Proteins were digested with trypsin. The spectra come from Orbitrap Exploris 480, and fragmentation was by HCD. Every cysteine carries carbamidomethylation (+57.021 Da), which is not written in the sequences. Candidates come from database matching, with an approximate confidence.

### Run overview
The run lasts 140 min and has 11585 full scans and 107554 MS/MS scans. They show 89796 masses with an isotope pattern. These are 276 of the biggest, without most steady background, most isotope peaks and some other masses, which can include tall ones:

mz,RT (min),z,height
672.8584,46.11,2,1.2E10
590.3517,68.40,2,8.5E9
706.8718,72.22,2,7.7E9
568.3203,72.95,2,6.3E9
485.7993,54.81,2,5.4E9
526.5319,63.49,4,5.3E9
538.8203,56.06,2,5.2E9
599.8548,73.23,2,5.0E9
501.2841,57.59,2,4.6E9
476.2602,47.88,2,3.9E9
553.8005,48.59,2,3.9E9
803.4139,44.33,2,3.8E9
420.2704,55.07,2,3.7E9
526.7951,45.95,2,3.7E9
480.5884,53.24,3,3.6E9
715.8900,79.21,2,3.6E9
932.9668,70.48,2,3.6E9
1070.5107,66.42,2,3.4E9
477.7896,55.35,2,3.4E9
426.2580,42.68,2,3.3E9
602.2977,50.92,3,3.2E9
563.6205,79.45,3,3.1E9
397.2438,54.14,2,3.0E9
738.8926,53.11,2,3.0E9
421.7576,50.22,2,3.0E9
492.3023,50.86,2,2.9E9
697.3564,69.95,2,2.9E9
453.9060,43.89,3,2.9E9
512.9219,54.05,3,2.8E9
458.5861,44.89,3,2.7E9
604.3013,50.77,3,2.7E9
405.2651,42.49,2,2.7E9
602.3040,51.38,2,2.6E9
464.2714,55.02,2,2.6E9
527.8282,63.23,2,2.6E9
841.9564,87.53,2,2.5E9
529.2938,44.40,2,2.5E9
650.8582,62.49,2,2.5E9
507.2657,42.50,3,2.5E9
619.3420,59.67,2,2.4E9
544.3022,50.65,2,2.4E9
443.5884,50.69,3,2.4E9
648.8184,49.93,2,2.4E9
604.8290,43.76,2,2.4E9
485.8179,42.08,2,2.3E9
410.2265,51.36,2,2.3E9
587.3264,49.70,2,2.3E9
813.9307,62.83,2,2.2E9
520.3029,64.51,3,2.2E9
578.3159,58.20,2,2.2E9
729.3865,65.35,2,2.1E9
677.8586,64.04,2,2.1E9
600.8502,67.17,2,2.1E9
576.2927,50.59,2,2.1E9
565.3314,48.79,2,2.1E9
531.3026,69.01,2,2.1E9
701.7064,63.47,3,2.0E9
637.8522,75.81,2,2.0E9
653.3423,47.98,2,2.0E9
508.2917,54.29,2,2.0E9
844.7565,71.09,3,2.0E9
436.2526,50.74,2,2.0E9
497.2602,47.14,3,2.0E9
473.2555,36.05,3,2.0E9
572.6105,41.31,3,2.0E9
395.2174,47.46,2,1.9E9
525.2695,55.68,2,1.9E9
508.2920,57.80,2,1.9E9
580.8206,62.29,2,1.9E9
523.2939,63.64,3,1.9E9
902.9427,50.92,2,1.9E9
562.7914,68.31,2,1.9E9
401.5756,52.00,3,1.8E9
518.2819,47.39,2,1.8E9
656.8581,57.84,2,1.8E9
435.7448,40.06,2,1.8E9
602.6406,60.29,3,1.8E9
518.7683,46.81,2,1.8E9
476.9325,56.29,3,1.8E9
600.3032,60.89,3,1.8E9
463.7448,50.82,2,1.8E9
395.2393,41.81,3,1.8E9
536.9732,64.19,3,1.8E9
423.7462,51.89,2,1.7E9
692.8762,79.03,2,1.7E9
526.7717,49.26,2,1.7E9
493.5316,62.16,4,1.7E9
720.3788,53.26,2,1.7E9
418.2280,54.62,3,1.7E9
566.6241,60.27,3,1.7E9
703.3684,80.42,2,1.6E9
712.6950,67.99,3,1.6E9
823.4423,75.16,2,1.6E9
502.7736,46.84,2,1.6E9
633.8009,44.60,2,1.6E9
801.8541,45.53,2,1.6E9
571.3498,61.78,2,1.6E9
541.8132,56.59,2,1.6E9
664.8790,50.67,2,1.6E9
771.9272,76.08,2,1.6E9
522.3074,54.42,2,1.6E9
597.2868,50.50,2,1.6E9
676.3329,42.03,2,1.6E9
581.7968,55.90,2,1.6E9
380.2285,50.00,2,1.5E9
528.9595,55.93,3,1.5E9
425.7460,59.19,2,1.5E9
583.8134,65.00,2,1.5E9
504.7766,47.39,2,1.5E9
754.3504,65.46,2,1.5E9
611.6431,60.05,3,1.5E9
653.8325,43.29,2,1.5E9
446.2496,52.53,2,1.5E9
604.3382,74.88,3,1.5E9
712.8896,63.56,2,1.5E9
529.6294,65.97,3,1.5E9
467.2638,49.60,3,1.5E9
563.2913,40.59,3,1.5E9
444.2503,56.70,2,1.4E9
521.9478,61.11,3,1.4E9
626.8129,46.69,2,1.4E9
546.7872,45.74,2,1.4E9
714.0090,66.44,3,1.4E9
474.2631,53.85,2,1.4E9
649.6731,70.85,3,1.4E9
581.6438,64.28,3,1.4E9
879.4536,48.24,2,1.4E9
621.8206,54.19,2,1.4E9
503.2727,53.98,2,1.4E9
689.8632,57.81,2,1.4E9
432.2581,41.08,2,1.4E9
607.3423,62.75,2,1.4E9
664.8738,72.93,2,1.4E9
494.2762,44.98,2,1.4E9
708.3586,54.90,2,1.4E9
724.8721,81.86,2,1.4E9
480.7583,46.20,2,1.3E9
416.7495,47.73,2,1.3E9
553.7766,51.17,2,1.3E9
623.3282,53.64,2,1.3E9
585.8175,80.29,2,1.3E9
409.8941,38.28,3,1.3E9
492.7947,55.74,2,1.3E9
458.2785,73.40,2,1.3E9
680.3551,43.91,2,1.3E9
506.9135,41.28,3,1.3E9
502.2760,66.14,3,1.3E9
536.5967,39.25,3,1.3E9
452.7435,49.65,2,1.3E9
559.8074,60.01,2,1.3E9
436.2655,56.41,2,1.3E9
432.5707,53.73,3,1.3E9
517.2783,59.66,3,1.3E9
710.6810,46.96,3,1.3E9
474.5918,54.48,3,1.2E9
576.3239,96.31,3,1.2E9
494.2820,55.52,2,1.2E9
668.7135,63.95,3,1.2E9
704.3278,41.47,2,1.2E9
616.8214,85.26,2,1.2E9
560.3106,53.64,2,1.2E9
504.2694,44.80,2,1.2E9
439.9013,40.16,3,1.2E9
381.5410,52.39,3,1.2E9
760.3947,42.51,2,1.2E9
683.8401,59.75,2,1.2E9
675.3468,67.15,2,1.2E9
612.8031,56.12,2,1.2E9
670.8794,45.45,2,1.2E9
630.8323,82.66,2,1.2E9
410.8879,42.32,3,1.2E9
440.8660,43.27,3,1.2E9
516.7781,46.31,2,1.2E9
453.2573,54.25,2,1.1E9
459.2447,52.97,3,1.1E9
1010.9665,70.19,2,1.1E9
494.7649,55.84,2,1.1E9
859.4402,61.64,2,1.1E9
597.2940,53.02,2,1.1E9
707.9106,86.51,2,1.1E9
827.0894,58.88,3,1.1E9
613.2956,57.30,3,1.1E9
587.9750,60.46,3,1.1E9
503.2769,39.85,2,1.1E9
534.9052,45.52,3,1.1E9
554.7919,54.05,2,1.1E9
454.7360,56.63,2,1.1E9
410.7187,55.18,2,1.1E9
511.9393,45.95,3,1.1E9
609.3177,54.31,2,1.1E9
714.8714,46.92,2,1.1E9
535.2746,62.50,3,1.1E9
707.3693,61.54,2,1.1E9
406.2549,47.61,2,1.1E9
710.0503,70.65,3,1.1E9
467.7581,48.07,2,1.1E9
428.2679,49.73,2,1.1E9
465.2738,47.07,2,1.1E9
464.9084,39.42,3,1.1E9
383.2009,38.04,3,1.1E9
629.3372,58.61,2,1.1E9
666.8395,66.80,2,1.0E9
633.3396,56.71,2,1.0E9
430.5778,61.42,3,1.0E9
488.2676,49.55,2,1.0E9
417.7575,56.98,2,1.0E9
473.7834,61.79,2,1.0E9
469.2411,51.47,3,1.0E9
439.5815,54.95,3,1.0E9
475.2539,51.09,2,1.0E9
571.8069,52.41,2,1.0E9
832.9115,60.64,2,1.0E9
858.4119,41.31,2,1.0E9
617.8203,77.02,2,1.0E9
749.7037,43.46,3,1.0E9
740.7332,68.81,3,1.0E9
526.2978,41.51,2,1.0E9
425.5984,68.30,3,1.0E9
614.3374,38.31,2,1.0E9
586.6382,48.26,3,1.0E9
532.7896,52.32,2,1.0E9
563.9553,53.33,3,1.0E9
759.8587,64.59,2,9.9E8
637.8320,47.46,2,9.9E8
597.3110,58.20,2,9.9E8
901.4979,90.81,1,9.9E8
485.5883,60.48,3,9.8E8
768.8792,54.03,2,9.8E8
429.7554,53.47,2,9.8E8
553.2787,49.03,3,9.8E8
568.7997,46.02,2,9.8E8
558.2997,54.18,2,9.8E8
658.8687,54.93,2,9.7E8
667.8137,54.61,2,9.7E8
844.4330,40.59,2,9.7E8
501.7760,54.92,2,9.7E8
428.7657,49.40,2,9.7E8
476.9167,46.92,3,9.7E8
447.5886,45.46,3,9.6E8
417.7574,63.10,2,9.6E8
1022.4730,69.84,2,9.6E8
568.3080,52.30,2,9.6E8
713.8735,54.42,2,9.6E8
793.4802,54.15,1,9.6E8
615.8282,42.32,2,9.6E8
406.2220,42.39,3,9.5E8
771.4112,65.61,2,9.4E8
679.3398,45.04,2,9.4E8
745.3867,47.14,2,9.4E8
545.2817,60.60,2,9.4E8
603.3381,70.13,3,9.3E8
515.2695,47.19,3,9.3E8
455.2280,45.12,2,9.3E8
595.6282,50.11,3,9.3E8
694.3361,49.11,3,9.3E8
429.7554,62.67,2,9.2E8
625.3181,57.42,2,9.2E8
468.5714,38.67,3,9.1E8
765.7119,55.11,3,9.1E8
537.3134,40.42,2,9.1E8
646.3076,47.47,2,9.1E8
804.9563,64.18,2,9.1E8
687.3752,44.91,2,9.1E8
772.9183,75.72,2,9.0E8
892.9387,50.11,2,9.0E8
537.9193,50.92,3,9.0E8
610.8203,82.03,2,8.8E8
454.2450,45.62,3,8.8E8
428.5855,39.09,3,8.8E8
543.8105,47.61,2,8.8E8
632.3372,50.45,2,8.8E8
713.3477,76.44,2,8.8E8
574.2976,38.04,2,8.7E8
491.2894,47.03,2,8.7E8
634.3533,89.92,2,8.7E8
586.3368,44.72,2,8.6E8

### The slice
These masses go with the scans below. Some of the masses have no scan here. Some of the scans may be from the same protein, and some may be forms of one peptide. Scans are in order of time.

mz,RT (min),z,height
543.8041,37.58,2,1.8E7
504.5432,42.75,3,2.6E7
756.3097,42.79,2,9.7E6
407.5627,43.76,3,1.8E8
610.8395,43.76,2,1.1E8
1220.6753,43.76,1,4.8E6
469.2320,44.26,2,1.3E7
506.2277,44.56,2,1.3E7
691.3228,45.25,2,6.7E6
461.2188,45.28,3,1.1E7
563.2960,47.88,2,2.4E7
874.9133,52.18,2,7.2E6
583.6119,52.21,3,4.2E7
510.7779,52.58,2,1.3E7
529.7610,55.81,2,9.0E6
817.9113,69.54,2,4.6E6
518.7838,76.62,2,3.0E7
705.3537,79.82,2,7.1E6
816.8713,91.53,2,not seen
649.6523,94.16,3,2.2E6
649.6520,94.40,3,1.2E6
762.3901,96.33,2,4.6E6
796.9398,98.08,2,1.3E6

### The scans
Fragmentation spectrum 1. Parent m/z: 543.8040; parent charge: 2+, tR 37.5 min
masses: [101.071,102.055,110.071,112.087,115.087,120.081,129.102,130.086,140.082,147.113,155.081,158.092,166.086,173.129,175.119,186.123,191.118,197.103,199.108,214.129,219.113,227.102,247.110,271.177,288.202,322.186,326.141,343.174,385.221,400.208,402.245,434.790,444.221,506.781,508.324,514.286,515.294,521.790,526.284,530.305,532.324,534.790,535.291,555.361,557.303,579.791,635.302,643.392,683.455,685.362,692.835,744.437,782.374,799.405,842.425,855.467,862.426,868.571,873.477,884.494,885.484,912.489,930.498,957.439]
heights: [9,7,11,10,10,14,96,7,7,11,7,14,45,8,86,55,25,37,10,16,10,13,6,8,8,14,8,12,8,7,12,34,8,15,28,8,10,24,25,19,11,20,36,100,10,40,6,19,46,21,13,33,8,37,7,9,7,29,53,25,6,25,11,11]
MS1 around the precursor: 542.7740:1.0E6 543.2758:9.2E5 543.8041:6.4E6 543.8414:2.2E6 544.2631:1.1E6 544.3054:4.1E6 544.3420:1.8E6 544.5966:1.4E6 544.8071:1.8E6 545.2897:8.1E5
Peak labels:
101.071  imm. Q
102.055  imm. E
112.087  imm. R-NH3
158.092  y1-NH3
175.119  y1
197.103  b2-NH3
214.129  b2
271.177  y2-NH3
288.202  y2
326.141  b3-NH3
343.174  b3
385.221  y3-NH3
400.208  b7 2+
402.245  y3
444.221  b4
506.781  y8-NH3 2+
515.294  y8 2+
530.305  y4
535.291  precursor-NH3 2+
557.303  b5
643.392  y5
685.362  b6
744.437  y6
782.374  b7-NH3
799.405  b7
855.467  y7-H2O
873.477  y7
884.494  a8
912.489  b8
Putative peptide: GRETLQNLR
ID confidence: 0.99
Next best: none
From: DUF4954 family protein (DWZ32_08880, A0AB37MAG6, Bacteroides intestinalis)

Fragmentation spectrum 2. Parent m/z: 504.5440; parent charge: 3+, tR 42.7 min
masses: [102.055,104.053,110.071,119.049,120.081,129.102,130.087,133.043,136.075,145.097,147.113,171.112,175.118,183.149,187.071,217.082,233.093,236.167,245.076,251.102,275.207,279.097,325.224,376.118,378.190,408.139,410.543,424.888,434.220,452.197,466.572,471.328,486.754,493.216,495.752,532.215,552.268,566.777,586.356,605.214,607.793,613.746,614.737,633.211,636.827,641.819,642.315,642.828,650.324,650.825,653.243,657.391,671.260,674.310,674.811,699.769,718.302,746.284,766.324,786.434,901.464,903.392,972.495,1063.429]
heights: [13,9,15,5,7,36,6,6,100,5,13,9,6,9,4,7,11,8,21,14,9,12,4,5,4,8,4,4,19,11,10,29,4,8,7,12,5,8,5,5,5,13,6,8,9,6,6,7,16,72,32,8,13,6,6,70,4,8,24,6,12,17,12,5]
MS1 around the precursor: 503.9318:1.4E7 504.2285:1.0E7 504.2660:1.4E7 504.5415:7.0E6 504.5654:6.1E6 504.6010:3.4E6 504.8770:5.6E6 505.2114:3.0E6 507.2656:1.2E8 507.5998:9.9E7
Peak labels:
110.071  imm. H
133.043  imm. C(cam)
136.075  imm. Y
171.112  b2
175.118  y1
452.197  y7 2+
493.216  y4
532.215  y8 2+
613.746  y9 2+
653.243  y5
671.260  y10 2+
699.769  y11 2+
746.284  b6
766.324  y6
903.392  y7
1063.429  y8
Putative peptide: IGDYCHICGTCR
ID confidence: 0.99
Next best: none
From: DUF4954 family protein (DWZ32_08880, A0AB37MAG6, Bacteroides intestinalis)
Looks chimeric with: YDEMADEADPVKK (3+, m/z 504.23): y1 147.113, y2 275.207, b2 279.097, b3 408.139, y4 471.328, y5 586.356, y6 657.391, y7 786.434, y8 901.464, y9 972.495

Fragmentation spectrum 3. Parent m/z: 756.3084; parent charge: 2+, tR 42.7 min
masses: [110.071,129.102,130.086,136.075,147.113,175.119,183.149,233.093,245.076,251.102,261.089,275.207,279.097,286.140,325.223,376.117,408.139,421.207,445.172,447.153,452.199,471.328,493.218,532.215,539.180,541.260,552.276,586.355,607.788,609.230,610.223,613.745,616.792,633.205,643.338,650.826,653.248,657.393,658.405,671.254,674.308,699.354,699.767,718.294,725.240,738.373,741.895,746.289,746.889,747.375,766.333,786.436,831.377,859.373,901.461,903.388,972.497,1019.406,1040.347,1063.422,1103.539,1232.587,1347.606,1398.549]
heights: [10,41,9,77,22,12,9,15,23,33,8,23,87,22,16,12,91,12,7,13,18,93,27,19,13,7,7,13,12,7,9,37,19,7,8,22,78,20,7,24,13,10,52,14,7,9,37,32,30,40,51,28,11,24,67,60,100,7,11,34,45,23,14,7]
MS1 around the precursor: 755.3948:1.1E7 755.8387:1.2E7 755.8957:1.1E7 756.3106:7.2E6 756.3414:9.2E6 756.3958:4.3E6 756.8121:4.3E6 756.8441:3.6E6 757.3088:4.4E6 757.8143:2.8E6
The same neutral mass as scan 2, at another charge and at about the same time. The peaks in common include scan 2's y6, y7, y7 2+, y8, y8 2+, y9 2+, y10 2+ and y11 2+.
Peak labels:
110.071  imm. H
136.075  imm. Y
175.119  y1
286.140  b3
452.199  y7 2+
493.218  y4
532.215  y8 2+
609.230  b5
613.745  y9 2+
653.248  y5
671.254  y10 2+
699.767  y11 2+
718.294  a6
746.289  b6
766.333  y6
831.377  a7
859.373  b7
903.388  y7
1019.406  b8
1063.422  y8
Putative peptide: IGDYCHICGTCR
ID confidence: 0.99
Next best: none
From: DUF4954 family protein (DWZ32_08880, A0AB37MAG6, Bacteroides intestinalis)
Looks chimeric with: YDEMADEADPVKK (2+, m/z 755.84): y1 147.113, y2 275.207, b2 279.097, b3 408.139, y4 471.328, b4 539.180, y5 586.355, y6 657.393, b6 725.240, y7 786.436, y8 901.461, y9 972.497, b9 1040.347, y10 1103.539, y11 1232.587, y12 1347.606

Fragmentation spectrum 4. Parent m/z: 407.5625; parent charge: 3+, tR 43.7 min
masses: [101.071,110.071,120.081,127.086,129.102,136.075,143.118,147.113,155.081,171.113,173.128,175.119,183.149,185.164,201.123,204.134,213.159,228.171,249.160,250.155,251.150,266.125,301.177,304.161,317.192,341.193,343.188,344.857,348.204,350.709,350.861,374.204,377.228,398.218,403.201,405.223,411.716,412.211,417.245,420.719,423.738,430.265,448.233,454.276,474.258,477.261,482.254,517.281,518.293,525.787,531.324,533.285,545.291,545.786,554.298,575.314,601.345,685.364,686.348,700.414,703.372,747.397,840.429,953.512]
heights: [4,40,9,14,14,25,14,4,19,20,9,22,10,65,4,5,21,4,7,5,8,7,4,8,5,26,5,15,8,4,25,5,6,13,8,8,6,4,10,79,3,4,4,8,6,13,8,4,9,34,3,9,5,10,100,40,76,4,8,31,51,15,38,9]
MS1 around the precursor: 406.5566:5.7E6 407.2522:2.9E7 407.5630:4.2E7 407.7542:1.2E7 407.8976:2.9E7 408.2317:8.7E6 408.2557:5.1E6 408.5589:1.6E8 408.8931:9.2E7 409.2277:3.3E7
Peak labels:
101.071  imm. Q
110.071  imm. H
127.086  int GP-CO
143.118  a2
155.081  int GP
171.113  b2
175.119  y1
250.155  b3-H2O
251.150  int IH
266.125  int HQ
304.161  y2
343.188  b7-H2O 2+
348.204  int PIH
350.861  y9 3+
405.223  int GPIH
411.716  y7-H2O 2+
417.245  y3
420.719  y7 2+
477.261  y8 2+
518.293  y4
525.787  y9 2+
533.285  int PIHQG
545.291  y10-H2O 2+
545.786  y10-NH3 2+
554.298  y10 2+
575.314  y5
685.364  y6-H2O
686.348  y6-NH3
703.372  y6
840.429  y7
953.512  y8
Putative peptide: LGPIHQGTLER
ID confidence: 0.99
Next best: none
From: DUF4954 family protein (DWZ32_08880, A0AB37MAG6, Bacteroides intestinalis)
Looks chimeric with: IVFIHGK (2+, m/z 407.25): y1 147.113, y2 204.134, b2 213.159, y3 341.193, y4 454.276, y5 601.345, y6 700.414

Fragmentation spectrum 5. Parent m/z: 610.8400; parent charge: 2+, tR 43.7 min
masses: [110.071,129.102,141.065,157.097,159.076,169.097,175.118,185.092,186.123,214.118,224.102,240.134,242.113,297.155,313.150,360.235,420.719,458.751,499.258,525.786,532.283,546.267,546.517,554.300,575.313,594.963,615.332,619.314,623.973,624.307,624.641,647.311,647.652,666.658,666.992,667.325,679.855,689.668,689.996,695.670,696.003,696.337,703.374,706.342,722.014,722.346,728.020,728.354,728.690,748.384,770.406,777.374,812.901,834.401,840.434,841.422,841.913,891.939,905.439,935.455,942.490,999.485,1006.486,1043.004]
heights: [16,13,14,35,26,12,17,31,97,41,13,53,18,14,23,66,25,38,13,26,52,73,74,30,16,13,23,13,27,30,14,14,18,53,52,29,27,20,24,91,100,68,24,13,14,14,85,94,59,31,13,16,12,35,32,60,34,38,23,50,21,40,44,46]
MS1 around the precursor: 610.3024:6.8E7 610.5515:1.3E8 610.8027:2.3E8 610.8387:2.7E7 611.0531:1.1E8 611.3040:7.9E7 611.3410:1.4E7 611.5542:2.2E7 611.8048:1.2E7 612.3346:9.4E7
The same neutral mass as scan 4, at another charge and at about the same time. Recurring here: that scan's y1, y5, y6, y7, y7 2+, y9 2+ and y10 2+.
Peak labels:
110.071  imm. H
175.118  y1
420.719  y7 2+
525.786  y9 2+
554.300  y10 2+
575.313  y5
703.374  y6
840.434  y7
Putative peptide: LGPIHQGTLER
ID confidence: 0.90
Next best: none
From: DUF4954 family protein (DWZ32_08880, A0AB37MAG6, Bacteroides intestinalis)
Looks chimeric with: NVTAGASPM(+15.99)DIK (2+, m/z 610.30): b2 214.118, y5 619.314, y6 706.342, y8 834.401, y9 905.439, y10 1006.486

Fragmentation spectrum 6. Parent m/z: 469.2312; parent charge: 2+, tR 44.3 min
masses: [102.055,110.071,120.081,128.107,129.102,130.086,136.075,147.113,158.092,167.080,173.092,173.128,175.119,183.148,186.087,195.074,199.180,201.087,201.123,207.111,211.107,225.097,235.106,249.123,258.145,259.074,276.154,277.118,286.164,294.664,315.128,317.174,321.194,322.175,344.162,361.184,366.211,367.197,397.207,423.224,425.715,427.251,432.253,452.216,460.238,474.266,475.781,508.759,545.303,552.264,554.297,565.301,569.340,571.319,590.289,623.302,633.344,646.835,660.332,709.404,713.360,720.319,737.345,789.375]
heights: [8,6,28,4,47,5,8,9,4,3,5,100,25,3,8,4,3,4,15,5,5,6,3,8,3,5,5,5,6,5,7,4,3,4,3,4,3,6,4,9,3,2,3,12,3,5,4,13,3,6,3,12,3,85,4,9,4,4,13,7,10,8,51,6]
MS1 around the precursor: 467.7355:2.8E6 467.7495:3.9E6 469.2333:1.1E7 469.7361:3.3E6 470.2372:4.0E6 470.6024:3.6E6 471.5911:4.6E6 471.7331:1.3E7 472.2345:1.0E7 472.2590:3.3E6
Peak labels:
102.055  imm. E
120.081  imm. F
129.102  y1-H2O
130.086  y1-NH3
147.113  y1
173.128  a2
201.123  b2
258.145  y2-H2O
276.154  y2
315.128  int NAE
423.224  y3
425.715  y7 2+
552.264  y4
623.302  y5
720.319  y6-NH3
737.345  y6
Putative peptide: SINAEFEK
ID confidence: 0.90
Next best: none
From: DUF4954 family protein (DWZ32_08880, A0AB37MAG6, Bacteroides intestinalis)

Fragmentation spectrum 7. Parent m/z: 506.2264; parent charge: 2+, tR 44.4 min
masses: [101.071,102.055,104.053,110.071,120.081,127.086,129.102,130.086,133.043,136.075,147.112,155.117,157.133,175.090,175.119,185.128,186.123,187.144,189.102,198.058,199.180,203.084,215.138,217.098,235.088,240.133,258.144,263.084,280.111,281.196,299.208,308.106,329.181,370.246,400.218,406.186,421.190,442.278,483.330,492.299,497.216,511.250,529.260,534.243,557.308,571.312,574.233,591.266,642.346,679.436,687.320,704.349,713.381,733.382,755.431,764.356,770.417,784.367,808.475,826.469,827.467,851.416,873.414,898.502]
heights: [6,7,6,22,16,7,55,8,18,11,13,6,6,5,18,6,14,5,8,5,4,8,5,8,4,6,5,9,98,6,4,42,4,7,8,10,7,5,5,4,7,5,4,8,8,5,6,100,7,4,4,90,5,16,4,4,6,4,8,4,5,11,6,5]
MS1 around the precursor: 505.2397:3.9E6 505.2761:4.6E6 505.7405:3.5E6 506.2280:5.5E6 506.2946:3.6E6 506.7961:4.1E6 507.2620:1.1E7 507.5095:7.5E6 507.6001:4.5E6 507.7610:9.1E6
Peak labels:
101.071  imm. Q
120.081  imm. F
133.043  a1
175.119  y1
280.111  a2
308.106  b2
406.186  y3
421.190  b3
534.243  y4
574.233  y5-NH3
591.266  y5
687.320  y6-NH3
704.349  y6
851.416  y7
Putative peptide: CFIGQACR
ID confidence: 0.99
Next best: none
From: DUF4954 family protein (DWZ32_08880, A0AB37MAG6, Bacteroides intestinalis)

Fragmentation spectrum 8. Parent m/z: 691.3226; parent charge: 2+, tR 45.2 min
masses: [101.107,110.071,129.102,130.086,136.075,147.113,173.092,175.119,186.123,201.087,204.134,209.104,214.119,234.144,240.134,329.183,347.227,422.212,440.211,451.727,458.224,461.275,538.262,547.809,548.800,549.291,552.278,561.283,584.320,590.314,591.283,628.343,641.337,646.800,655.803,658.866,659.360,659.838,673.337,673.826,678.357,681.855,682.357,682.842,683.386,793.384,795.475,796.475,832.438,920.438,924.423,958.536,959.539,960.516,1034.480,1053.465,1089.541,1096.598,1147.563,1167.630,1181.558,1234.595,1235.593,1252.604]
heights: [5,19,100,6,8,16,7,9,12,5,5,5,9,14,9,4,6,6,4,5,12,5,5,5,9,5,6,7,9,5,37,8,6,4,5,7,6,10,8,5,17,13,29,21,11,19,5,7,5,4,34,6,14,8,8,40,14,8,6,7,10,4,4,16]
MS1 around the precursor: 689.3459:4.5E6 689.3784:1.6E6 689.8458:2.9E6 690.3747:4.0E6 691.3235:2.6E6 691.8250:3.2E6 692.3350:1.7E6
Peak labels:
101.107  imm. K
173.092  a2
175.119  y1
201.087  b2
329.183  b3
440.211  b4-H2O
458.224  b4
591.283  y9 2+
646.800  y10-H2O 2+
655.803  y10 2+
678.357  y5
793.384  y6
924.423  y7
1053.465  y8
1181.558  y9
Putative peptide: AEKEMDFEQVR
ID confidence: 0.99
Next best: none
From: DUF4954 family protein (DWZ32_08880, A0AB37MAG6, Bacteroides intestinalis)

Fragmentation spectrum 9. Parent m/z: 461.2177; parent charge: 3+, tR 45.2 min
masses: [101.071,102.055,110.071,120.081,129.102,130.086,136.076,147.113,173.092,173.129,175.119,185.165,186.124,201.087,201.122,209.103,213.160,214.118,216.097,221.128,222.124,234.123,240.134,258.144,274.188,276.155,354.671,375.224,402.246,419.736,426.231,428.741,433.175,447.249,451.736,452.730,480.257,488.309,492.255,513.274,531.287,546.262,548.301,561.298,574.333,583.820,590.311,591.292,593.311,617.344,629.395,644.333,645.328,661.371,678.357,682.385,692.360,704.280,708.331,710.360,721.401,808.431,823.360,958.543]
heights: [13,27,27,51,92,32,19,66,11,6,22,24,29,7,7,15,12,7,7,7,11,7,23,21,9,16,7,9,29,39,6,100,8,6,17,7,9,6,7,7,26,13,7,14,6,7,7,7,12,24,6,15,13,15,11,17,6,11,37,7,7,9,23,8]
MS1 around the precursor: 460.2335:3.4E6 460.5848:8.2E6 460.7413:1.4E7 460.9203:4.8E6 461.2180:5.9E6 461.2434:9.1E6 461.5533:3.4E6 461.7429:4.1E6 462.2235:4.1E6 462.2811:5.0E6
The same neutral mass as scan 8, in a different charge state and at about the same time. Recurring here: that scan's b2, y1 and y5.
Peak labels:
101.071  imm. Q
102.055  imm. E
120.081  imm. F
173.092  a2
175.119  y1
201.087  b2
274.188  y2
402.246  y3
513.274  y4-H2O
531.287  y4
678.357  y5
Putative peptide: AEKEMDFEQVR
ID confidence: 0.99
Next best: none
From: DUF4954 family protein (DWZ32_08880, A0AB37MAG6, Bacteroides intestinalis)

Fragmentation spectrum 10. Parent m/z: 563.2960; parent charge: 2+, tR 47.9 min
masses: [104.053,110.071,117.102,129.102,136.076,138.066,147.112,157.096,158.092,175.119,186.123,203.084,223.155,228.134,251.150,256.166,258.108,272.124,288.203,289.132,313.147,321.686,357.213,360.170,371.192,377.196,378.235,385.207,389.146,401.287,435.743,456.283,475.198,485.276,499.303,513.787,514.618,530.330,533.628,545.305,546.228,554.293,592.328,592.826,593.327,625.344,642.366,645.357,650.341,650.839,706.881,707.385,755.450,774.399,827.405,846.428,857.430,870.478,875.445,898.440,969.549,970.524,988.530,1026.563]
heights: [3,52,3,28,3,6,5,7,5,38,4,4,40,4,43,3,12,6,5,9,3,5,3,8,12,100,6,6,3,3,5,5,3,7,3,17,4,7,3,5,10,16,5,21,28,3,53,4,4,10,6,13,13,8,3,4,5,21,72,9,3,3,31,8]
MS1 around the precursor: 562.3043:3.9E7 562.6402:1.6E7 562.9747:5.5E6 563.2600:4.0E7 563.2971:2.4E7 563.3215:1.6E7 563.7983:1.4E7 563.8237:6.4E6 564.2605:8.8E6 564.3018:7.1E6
Peak labels:
110.071  imm. H
158.092  y1-NH3
175.119  y1
223.155  a2
251.150  b2
288.203  y2
401.287  y3
530.330  y4
554.293  precursor-H2O 2+
645.357  y5
774.399  y6
857.430  y7-H2O
875.445  y7
970.524  y8-H2O
988.530  y8
Putative peptide: HLTEDEILR
ID confidence: 0.99
Next best: none
From: DUF4954 family protein (DWZ32_08880, A0AB37MAG6, Bacteroides intestinalis)

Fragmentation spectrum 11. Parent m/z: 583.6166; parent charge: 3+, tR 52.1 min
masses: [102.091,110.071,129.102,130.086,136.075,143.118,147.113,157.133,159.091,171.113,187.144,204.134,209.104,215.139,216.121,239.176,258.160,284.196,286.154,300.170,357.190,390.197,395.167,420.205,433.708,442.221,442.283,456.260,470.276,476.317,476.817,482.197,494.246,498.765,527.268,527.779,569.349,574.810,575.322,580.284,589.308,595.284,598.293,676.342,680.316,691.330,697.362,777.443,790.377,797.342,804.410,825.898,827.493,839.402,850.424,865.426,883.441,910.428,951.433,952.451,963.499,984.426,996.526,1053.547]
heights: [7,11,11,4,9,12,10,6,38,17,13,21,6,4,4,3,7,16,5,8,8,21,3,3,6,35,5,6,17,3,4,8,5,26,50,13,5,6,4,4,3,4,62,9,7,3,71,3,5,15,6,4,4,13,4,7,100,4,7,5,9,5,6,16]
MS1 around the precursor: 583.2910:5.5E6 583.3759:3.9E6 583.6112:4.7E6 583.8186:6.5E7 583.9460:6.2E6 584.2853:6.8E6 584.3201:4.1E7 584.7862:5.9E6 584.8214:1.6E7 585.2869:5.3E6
Peak labels:
110.071  imm. H
129.102  y1-H2O
130.086  y1-NH3
136.075  imm. Y
147.113  y1
209.104  b2
286.154  y5-H2O 2+
420.205  y7 2+
482.197  b5
589.308  y5
595.284  b6
676.342  y6
797.342  b8
839.402  y7
910.428  b9
Putative peptide: HASGELSDIYSFHSAK
ID confidence: 0.90
Next best: none
From: DUF4954 family protein (DWZ32_08880, A0AB37MAG6, Bacteroides intestinalis)
Looks chimeric with: LGIWVAHGEGK (2+, m/z 583.82): b2 171.113, y2 204.134, b3 284.196, y4 390.197, b4 470.276, y6 598.293, y7 697.362, b7 777.443, y8 883.441, b9 963.499, y9 996.526, y10 1053.547

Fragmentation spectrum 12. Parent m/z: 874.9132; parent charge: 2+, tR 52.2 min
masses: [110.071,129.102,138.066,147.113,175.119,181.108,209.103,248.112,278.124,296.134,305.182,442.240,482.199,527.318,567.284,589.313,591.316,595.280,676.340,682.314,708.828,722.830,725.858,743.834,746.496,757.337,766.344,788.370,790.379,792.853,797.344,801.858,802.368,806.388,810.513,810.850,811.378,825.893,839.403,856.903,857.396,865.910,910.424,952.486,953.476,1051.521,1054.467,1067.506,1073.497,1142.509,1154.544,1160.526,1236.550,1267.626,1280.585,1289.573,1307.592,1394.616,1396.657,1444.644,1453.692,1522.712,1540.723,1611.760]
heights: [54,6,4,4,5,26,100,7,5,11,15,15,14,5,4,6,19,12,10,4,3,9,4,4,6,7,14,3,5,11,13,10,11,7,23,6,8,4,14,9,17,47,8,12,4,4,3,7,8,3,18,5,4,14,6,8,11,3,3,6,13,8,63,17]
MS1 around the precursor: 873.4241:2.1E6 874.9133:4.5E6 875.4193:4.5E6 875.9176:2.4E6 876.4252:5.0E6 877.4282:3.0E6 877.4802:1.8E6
The same neutral mass as scan 11, at another charge and at about the same time. Recurring here: scan 11's b5, b6, b8, b9, y1, y5, y6 and y7.
Peak labels:
110.071  imm. H
129.102  y1-H2O
147.113  y1
181.108  a2
209.103  b2
278.124  b3-H2O
296.134  b3
305.182  y3
442.240  y4
482.199  b5
567.284  a6
589.313  y5
595.280  b6
676.340  y6
682.314  b7
722.830  b13 2+
757.337  b14-H2O 2+
766.344  b14 2+
792.853  b15-H2O 2+
797.344  b8
801.858  b15 2+
802.368  b15 2+ M+1
806.388  y15 2+
839.403  y7
865.910  precursor-H2O 2+
910.424  b9
952.486  y8
1067.506  y9
1073.497  b10
1142.509  b11-H2O
1154.544  y10
1160.526  b11
1267.626  y11
1289.573  b12-H2O
1307.592  b12
1396.657  y12
1444.644  b13
1453.692  y13
1522.712  y14-H2O
1540.723  y14
1611.760  y15
Putative peptide: HASGELSDIYSFHSAK
ID confidence: 0.99
Next best: none
From: DUF4954 family protein (DWZ32_08880, A0AB37MAG6, Bacteroides intestinalis)

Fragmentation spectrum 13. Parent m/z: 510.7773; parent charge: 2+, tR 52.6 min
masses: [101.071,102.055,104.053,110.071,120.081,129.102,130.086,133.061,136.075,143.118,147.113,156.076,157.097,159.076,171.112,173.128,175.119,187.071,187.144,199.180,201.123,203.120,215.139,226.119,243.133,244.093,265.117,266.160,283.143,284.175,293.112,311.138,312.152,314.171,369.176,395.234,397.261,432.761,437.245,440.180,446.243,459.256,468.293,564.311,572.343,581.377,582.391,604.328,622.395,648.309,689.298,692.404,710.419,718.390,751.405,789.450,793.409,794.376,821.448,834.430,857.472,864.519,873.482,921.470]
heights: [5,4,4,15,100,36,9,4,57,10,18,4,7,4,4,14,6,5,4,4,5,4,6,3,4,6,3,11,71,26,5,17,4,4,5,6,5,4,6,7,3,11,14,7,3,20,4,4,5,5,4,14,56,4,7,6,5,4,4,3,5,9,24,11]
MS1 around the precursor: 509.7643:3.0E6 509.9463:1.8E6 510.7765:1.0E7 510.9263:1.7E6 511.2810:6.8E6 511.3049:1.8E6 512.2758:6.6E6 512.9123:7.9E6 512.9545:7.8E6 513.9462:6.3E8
Peak labels:
102.055  imm. E
110.071  imm. H
120.081  imm. F
129.102  y1-H2O
130.086  y1-NH3
136.075  imm. Y
147.113  y1
215.139  int EI-CO
243.133  int EI
265.117  int YE-CO
266.160  y2-H2O
283.143  a2
284.175  y2
293.112  int YE
311.138  b2
314.171  int EIA
437.245  y7 2+
440.180  b3
468.293  y4
581.377  y5
692.404  y6-H2O
710.419  y6
873.482  y7
Putative peptide: FYEIAIHK
ID confidence: 0.99
Next best: none
From: DUF4954 family protein (DWZ32_08880, A0AB37MAG6, Bacteroides intestinalis)

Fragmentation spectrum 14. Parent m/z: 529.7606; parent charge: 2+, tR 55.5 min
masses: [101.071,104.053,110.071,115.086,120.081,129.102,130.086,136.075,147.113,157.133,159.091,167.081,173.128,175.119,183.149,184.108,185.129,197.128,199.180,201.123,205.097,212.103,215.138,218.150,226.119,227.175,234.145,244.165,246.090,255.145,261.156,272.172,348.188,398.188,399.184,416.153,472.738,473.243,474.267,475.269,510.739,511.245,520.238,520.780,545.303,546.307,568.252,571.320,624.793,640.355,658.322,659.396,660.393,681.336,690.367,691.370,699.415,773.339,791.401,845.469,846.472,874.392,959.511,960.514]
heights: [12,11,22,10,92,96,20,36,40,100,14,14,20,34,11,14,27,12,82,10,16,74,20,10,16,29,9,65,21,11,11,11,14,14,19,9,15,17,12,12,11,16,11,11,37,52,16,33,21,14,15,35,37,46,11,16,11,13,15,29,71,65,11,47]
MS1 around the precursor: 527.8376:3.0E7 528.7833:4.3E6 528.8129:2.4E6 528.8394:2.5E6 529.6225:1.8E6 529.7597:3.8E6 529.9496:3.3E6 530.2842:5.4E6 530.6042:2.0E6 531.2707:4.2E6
Peak labels:
120.081  imm. F
129.102  y1-H2O
130.086  y1-NH3
136.075  imm. Y
147.113  y1
157.133  a2
185.129  b2
261.156  y2
348.188  y3
511.245  y4
658.322  y5
773.339  y6
874.392  y7
Putative peptide: AITDFYSNK
ID confidence: 0.99
Next best: none
From: DUF4954 family protein (DWZ32_08880, A0AB37MAG6, Bacteroides intestinalis)

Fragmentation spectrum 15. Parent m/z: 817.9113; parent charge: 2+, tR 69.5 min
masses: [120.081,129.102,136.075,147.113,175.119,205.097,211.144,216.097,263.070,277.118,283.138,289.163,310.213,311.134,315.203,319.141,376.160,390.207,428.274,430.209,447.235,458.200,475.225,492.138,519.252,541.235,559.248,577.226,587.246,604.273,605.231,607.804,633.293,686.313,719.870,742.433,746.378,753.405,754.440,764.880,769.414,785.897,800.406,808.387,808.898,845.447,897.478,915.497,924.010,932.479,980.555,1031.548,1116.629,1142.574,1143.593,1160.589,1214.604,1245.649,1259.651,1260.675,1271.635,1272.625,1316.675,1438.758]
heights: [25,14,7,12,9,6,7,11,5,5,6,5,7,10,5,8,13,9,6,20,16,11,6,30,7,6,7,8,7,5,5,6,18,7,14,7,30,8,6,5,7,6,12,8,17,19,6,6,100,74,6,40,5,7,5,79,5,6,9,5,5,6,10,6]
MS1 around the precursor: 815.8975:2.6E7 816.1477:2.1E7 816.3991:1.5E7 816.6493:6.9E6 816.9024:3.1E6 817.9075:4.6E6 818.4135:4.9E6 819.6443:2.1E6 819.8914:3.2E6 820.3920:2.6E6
Peak labels:
120.081  imm. F
175.119  y1
205.097  b2
216.097  int TGG
289.163  y3
319.141  b3
376.160  b4
390.207  y4
447.235  a5
458.200  b5-NH3
475.225  b5
519.252  y5
587.246  b6-NH3
604.273  b6
633.293  y6
686.313  b7-NH3
746.378  y7
808.898  precursor-H2O 2+
845.447  y8
932.479  y9
1031.548  y10
1142.574  y11-H2O
1160.589  y11
1259.651  y12
1316.675  y13
Putative peptide: FGNGVEVSVLNETGGR
ID confidence: 0.99
Next best: none
From: DUF4954 family protein (DWZ32_08880, A0AB37MAG6, Bacteroides intestinalis)

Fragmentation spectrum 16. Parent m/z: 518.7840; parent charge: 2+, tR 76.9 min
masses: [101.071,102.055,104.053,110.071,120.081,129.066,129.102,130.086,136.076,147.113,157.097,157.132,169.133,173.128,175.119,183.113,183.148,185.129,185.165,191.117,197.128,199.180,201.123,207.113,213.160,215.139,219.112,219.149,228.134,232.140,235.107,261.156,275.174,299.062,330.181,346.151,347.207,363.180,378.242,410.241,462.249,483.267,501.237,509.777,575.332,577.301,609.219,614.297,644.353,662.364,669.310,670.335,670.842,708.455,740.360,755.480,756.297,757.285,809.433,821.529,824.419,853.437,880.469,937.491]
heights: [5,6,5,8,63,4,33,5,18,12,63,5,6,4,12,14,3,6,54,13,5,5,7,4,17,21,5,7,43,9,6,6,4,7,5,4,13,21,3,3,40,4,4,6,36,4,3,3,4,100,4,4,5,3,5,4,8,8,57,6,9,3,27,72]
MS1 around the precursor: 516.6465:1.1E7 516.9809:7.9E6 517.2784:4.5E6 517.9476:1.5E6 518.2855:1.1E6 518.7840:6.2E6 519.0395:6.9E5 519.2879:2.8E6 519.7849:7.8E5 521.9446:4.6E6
Peak labels:
101.071  int GA-CO
104.053  imm. M
120.081  imm. F
129.066  int GA
129.102  a2
157.097  b2
173.128  int SL-CO
175.119  y1
183.113  int SL-H2O
185.165  int LV-CO
191.117  int AF-CO
201.123  int SL
207.113  int FS-CO
213.160  int LV
219.112  int AF
228.134  b3
232.140  y2
235.107  int FS
346.151  y3-NH3
363.180  y3
462.249  y4
509.777  precursor-H2O 2+
575.332  y5
644.353  y6-H2O
662.364  y6
809.433  y7
880.469  y8
937.491  y9
Putative peptide: VGAFSLVMGR
ID confidence: 0.99
Next best: none
From: DUF4954 family protein (DWZ32_08880, A0AB37MAG6, Bacteroides intestinalis)

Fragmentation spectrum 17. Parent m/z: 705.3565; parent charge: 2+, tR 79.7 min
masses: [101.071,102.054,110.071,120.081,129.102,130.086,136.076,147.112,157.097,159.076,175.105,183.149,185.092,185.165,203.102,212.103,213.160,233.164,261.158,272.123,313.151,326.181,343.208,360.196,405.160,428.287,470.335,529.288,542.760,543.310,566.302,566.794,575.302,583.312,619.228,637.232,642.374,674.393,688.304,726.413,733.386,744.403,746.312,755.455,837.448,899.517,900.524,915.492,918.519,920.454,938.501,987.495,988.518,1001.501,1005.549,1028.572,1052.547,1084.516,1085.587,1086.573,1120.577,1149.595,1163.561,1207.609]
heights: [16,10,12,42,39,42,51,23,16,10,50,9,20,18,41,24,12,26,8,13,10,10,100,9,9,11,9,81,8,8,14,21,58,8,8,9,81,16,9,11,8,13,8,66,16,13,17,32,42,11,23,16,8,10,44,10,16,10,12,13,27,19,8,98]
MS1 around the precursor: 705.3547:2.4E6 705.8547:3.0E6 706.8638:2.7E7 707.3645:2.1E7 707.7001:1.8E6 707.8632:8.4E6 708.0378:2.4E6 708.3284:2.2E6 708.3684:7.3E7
Peak labels:
136.076  imm. Y
175.105  a2
185.092  b2-H2O
203.102  b2
272.123  b3-H2O
326.181  y3-NH3
343.208  y3
405.160  b4
529.288  y4
642.374  y5
755.455  y6
918.519  y7
988.518  y8-NH3
1005.549  y8
1120.577  y9
1207.609  y10
Putative peptide: TTSDSYILWPAR
ID confidence: 0.99
Next best: none
From: DUF4954 family protein (DWZ32_08880, A0AB37MAG6, Bacteroides intestinalis)
Looks chimeric with: LFPNTYGM(+15.99)PLIK (2+, m/z 705.38): y1 147.112, b2 261.158, y4 470.335, y6 674.393, y7 837.448, y8 938.501, y9 1052.547, y10 1149.595

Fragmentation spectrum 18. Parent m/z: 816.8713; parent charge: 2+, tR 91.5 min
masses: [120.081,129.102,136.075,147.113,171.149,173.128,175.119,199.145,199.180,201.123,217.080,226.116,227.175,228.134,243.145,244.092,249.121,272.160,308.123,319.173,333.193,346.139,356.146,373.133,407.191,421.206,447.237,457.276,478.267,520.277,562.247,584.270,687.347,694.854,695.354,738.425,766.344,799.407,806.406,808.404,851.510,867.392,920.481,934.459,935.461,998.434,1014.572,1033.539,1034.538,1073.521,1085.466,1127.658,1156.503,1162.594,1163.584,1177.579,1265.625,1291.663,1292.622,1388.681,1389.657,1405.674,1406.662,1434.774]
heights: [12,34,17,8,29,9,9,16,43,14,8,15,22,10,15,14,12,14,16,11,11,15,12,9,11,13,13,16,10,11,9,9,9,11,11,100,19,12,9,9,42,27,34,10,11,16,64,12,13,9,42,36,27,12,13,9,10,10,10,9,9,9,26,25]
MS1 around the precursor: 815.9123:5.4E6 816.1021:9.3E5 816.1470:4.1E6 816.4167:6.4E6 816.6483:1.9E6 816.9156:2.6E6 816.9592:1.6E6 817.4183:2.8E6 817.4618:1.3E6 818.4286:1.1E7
Peak labels:
120.081  imm. F
175.119  y1
249.121  a2
319.173  y3
346.139  b3-H2O
766.344  b7
867.392  b8
998.434  y10
1085.466  y11
1156.503  y12
Putative peptide: EFSLASMTGFGADGSR
ID confidence: 0.99
Next best: none
From: DUF4954 family protein (DWZ32_08880, A0AB37MAG6, Bacteroides intestinalis)
Looks chimeric with: VVSGYLYLPLNAPAR (2+, m/z 816.96): b2 199.145, y7 738.425, y8 851.510, y9 1014.572, y10 1127.658, y13 1434.774

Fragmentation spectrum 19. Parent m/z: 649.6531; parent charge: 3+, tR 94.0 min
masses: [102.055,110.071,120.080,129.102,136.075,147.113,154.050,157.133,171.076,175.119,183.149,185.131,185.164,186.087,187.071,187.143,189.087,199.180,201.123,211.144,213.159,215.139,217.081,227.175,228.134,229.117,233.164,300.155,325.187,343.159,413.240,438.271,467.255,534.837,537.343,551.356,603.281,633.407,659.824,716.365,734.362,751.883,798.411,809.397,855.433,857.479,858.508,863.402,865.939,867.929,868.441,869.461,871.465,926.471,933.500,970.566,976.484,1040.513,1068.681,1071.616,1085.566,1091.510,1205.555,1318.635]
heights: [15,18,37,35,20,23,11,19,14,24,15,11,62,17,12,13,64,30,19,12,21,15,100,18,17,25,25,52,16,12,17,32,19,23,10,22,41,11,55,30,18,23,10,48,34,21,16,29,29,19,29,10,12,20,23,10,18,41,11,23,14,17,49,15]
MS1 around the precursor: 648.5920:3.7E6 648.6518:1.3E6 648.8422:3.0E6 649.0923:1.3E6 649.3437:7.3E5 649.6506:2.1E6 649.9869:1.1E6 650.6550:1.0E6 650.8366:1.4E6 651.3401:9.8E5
Peak labels:
102.055  imm. E
175.119  y1
189.087  a2
217.081  b2
300.155  int IDA
343.159  int IND
413.240  int IDAL
603.281  y10 2+
659.824  y11 2+
716.365  y12 2+
734.362  y6
751.883  y13 2+
809.397  y14 2+
863.402  y7
865.939  y15 2+
976.484  y8
1091.510  y9
1205.555  y10
1318.635  y11
Putative peptide: SEIDALINDIECGKVDR
ID confidence: 0.99
Next best: none
From: DUF4954 family protein (DWZ32_08880, A0AB37MAG6, Bacteroides intestinalis)

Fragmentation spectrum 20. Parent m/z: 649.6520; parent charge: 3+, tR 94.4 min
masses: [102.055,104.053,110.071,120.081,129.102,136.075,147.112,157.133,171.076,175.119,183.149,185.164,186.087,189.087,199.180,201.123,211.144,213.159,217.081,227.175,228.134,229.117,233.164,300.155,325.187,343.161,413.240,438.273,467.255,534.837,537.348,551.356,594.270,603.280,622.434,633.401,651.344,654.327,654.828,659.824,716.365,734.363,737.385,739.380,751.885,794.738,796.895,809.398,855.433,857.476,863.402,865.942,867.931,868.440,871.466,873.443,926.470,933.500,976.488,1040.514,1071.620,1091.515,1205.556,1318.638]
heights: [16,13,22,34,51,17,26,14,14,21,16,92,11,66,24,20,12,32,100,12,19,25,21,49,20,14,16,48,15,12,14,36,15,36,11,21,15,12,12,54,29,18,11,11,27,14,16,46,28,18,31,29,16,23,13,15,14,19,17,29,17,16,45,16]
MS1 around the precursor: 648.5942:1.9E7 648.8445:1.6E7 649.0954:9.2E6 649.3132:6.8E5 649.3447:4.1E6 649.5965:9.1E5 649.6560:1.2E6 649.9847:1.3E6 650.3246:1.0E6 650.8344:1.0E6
The same precursor as scan 19 and at about the same time. Recurring here: scan 19's y10, y10 2+, y11, y11 2+, y12 2+, y13 2+, y14 2+ and y15 2+.
Peak labels:
102.055  imm. E
175.119  y1
189.087  a2
217.081  b2
300.155  int IDA
343.161  int IND
413.240  int IDAL
603.280  y10 2+
659.824  y11 2+
716.365  y12 2+
734.363  y6
751.885  y13 2+
809.398  y14 2+
863.402  y7
865.942  y15 2+
976.488  y8
1091.515  y9
1205.556  y10
1318.638  y11
Putative peptide: SEIDALINDIECGKVDR
ID confidence: 0.99
Next best: none
From: DUF4954 family protein (DWZ32_08880, A0AB37MAG6, Bacteroides intestinalis)

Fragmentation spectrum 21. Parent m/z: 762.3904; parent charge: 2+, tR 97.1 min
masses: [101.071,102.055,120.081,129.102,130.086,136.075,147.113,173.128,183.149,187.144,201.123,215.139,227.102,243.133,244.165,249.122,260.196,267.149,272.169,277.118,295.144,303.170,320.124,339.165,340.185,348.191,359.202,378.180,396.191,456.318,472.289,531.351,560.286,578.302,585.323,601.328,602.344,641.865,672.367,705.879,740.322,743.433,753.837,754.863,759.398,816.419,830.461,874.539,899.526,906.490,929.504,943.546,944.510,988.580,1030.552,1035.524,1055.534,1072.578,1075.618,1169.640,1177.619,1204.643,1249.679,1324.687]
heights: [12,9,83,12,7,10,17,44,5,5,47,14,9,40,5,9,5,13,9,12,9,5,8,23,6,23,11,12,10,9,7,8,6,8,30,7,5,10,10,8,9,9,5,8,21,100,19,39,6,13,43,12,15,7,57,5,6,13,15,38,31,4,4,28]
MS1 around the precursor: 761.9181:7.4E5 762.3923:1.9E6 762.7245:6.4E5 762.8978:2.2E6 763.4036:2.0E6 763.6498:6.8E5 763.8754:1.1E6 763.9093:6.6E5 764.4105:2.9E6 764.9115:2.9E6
Peak labels:
102.055  imm. E
120.081  imm. F
129.102  y1-H2O
130.086  y1-NH3
147.113  y1
260.196  y2
320.124  b3
531.351  y5
874.539  y8
988.580  y9
1075.618  y10
1204.643  y11
Putative peptide: GDFESNPFVTAVLK
ID confidence: 0.99
Next best: none
From: DUF4954 family protein (DWZ32_08880, A0AB37MAG6, Bacteroides intestinalis)
Looks chimeric with: TVFFTIGSAELSPR (2+, m/z 762.90): b2 201.123, y2 272.169, b3 348.191, y3 359.202, y4 472.289, y5 601.328, y6 672.367, y7 759.398, y8 816.419, y9 929.504, y10 1030.552, y11 1177.619, y12 1324.687

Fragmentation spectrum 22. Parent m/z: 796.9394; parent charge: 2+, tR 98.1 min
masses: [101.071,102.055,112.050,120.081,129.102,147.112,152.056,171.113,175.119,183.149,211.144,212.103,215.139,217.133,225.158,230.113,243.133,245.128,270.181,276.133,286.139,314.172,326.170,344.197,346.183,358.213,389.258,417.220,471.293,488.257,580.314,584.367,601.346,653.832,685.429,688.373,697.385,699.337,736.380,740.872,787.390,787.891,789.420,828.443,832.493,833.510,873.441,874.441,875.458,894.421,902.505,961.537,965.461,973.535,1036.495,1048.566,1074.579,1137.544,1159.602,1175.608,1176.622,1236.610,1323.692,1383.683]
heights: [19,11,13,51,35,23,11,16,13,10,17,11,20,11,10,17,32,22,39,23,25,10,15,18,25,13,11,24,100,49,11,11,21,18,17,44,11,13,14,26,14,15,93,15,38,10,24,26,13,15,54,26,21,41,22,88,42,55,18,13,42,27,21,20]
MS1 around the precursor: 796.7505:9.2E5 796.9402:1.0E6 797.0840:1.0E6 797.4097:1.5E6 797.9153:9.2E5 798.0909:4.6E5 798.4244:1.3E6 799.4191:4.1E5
Peak labels:
101.071  imm. Q
102.055  imm. E
120.081  imm. F
129.102  y1-H2O
147.112  y1
171.113  b2
212.103  int PGG
270.181  b3
471.293  y5
653.832  y12-NH3 2+
685.429  y7
832.493  y8
961.537  y9
1048.566  y10
1159.602  y11-NH3
1176.622  y11
1323.692  y12
Putative peptide: LGVFQSEFTLPGGIK
ID confidence: 0.99
Next best: none
From: DUF4954 family protein (DWZ32_08880, A0AB37MAG6, Bacteroides intestinalis)
Looks chimeric with: IEASVTNLAGETQTAITSLAAGNR (3+, m/z 796.75): y1 175.119, b2 243.133, b3 314.172, y3 346.183, y4 417.220, y5 488.257, y7 688.373, y8 789.420, b8 828.443, y9 902.505, y10 973.535

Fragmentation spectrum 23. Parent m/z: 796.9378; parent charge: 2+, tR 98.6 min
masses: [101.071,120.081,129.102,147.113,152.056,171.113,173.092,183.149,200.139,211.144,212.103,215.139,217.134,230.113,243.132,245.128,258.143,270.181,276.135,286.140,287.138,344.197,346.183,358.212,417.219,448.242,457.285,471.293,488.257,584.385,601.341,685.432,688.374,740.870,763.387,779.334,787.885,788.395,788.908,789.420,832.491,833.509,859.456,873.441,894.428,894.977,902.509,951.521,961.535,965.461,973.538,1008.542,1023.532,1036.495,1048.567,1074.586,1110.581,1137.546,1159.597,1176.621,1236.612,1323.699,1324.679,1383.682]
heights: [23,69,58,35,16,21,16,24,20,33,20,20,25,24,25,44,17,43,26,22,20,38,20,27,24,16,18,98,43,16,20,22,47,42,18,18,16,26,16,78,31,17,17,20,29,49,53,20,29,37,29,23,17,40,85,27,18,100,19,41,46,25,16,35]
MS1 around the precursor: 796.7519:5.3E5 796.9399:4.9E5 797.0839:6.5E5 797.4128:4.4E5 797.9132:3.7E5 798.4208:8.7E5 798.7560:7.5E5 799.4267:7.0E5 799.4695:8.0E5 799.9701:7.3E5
The same precursor as scan 22. Recurring here: scan 22's y1, y5, y7, y8, y9, y10, y11 and y12.
Peak labels:
101.071  imm. Q
120.081  imm. F
129.102  y1-H2O
147.113  y1
171.113  b2
212.103  int PGG
270.181  b3
471.293  y5
584.385  y6
685.432  y7
832.491  y8
961.535  y9
1048.567  y10
1159.597  y11-NH3
1176.621  y11
1323.699  y12
Putative peptide: LGVFQSEFTLPGGIK
ID confidence: 0.99
Next best: none
From: DUF4954 family protein (DWZ32_08880, A0AB37MAG6, Bacteroides intestinalis)
Looks chimeric with: IEASVTNLAGETQTAITSLAAGNR (3+, m/z 796.75): b2 243.132, y3 346.183, y4 417.219, y5 488.257, y6 601.341, y7 688.374, y8 789.420, y9 902.509, y10 973.538, y11 1074.586

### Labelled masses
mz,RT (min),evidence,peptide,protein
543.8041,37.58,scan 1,GRETLQNLR,DUF4954 family protein (A0AB37MAG6)
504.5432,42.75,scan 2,IGDYCHICGTCR,DUF4954 family protein (A0AB37MAG6)
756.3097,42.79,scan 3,IGDYCHICGTCR,DUF4954 family protein (A0AB37MAG6)
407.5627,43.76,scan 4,LGPIHQGTLER,DUF4954 family protein (A0AB37MAG6)
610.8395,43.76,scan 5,LGPIHQGTLER,DUF4954 family protein (A0AB37MAG6)
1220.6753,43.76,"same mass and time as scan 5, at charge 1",LGPIHQGTLER,DUF4954 family protein (A0AB37MAG6)
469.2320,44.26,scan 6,SINAEFEK,DUF4954 family protein (A0AB37MAG6)
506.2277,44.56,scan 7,CFIGQACR,DUF4954 family protein (A0AB37MAG6)
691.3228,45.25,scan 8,AEKEMDFEQVR,DUF4954 family protein (A0AB37MAG6)
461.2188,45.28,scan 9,AEKEMDFEQVR,DUF4954 family protein (A0AB37MAG6)
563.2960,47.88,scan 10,HLTEDEILR,DUF4954 family protein (A0AB37MAG6)
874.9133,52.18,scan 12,HASGELSDIYSFHSAK,DUF4954 family protein (A0AB37MAG6)
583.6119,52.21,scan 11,HASGELSDIYSFHSAK,DUF4954 family protein (A0AB37MAG6)
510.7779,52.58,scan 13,FYEIAIHK,DUF4954 family protein (A0AB37MAG6)
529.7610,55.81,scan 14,AITDFYSNK,DUF4954 family protein (A0AB37MAG6)
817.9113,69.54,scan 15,FGNGVEVSVLNETGGR,DUF4954 family protein (A0AB37MAG6)
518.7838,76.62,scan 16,VGAFSLVMGR,DUF4954 family protein (A0AB37MAG6)
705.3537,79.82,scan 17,TTSDSYILWPAR,DUF4954 family protein (A0AB37MAG6)
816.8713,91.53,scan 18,EFSLASMTGFGADGSR,DUF4954 family protein (A0AB37MAG6)
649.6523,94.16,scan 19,SEIDALINDIECGKVDR,DUF4954 family protein (A0AB37MAG6)
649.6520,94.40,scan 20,SEIDALINDIECGKVDR,DUF4954 family protein (A0AB37MAG6)
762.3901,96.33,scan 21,GDFESNPFVTAVLK,DUF4954 family protein (A0AB37MAG6)
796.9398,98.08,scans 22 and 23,LGVFQSEFTLPGGIK,DUF4954 family protein (A0AB37MAG6)

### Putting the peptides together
- Scans 1, 2, 3, 4, 5, 6, 7, 8, 9, 10, 11, 12, 13, 14, 15, 16, 17, 18, 19, 20, 21, 22 and 23: 17 peptides of DUF4954 family protein (DWZ32_08880, A0AB37MAG6, Bacteroides intestinalis). These scans cover residues 5-13, 49-63, 116-131, 162-170, 195-206, 248-255, 319-329, 333-354, 427-451, 463-470, 517-533, 536-543 and 601-641 of its 666 residues.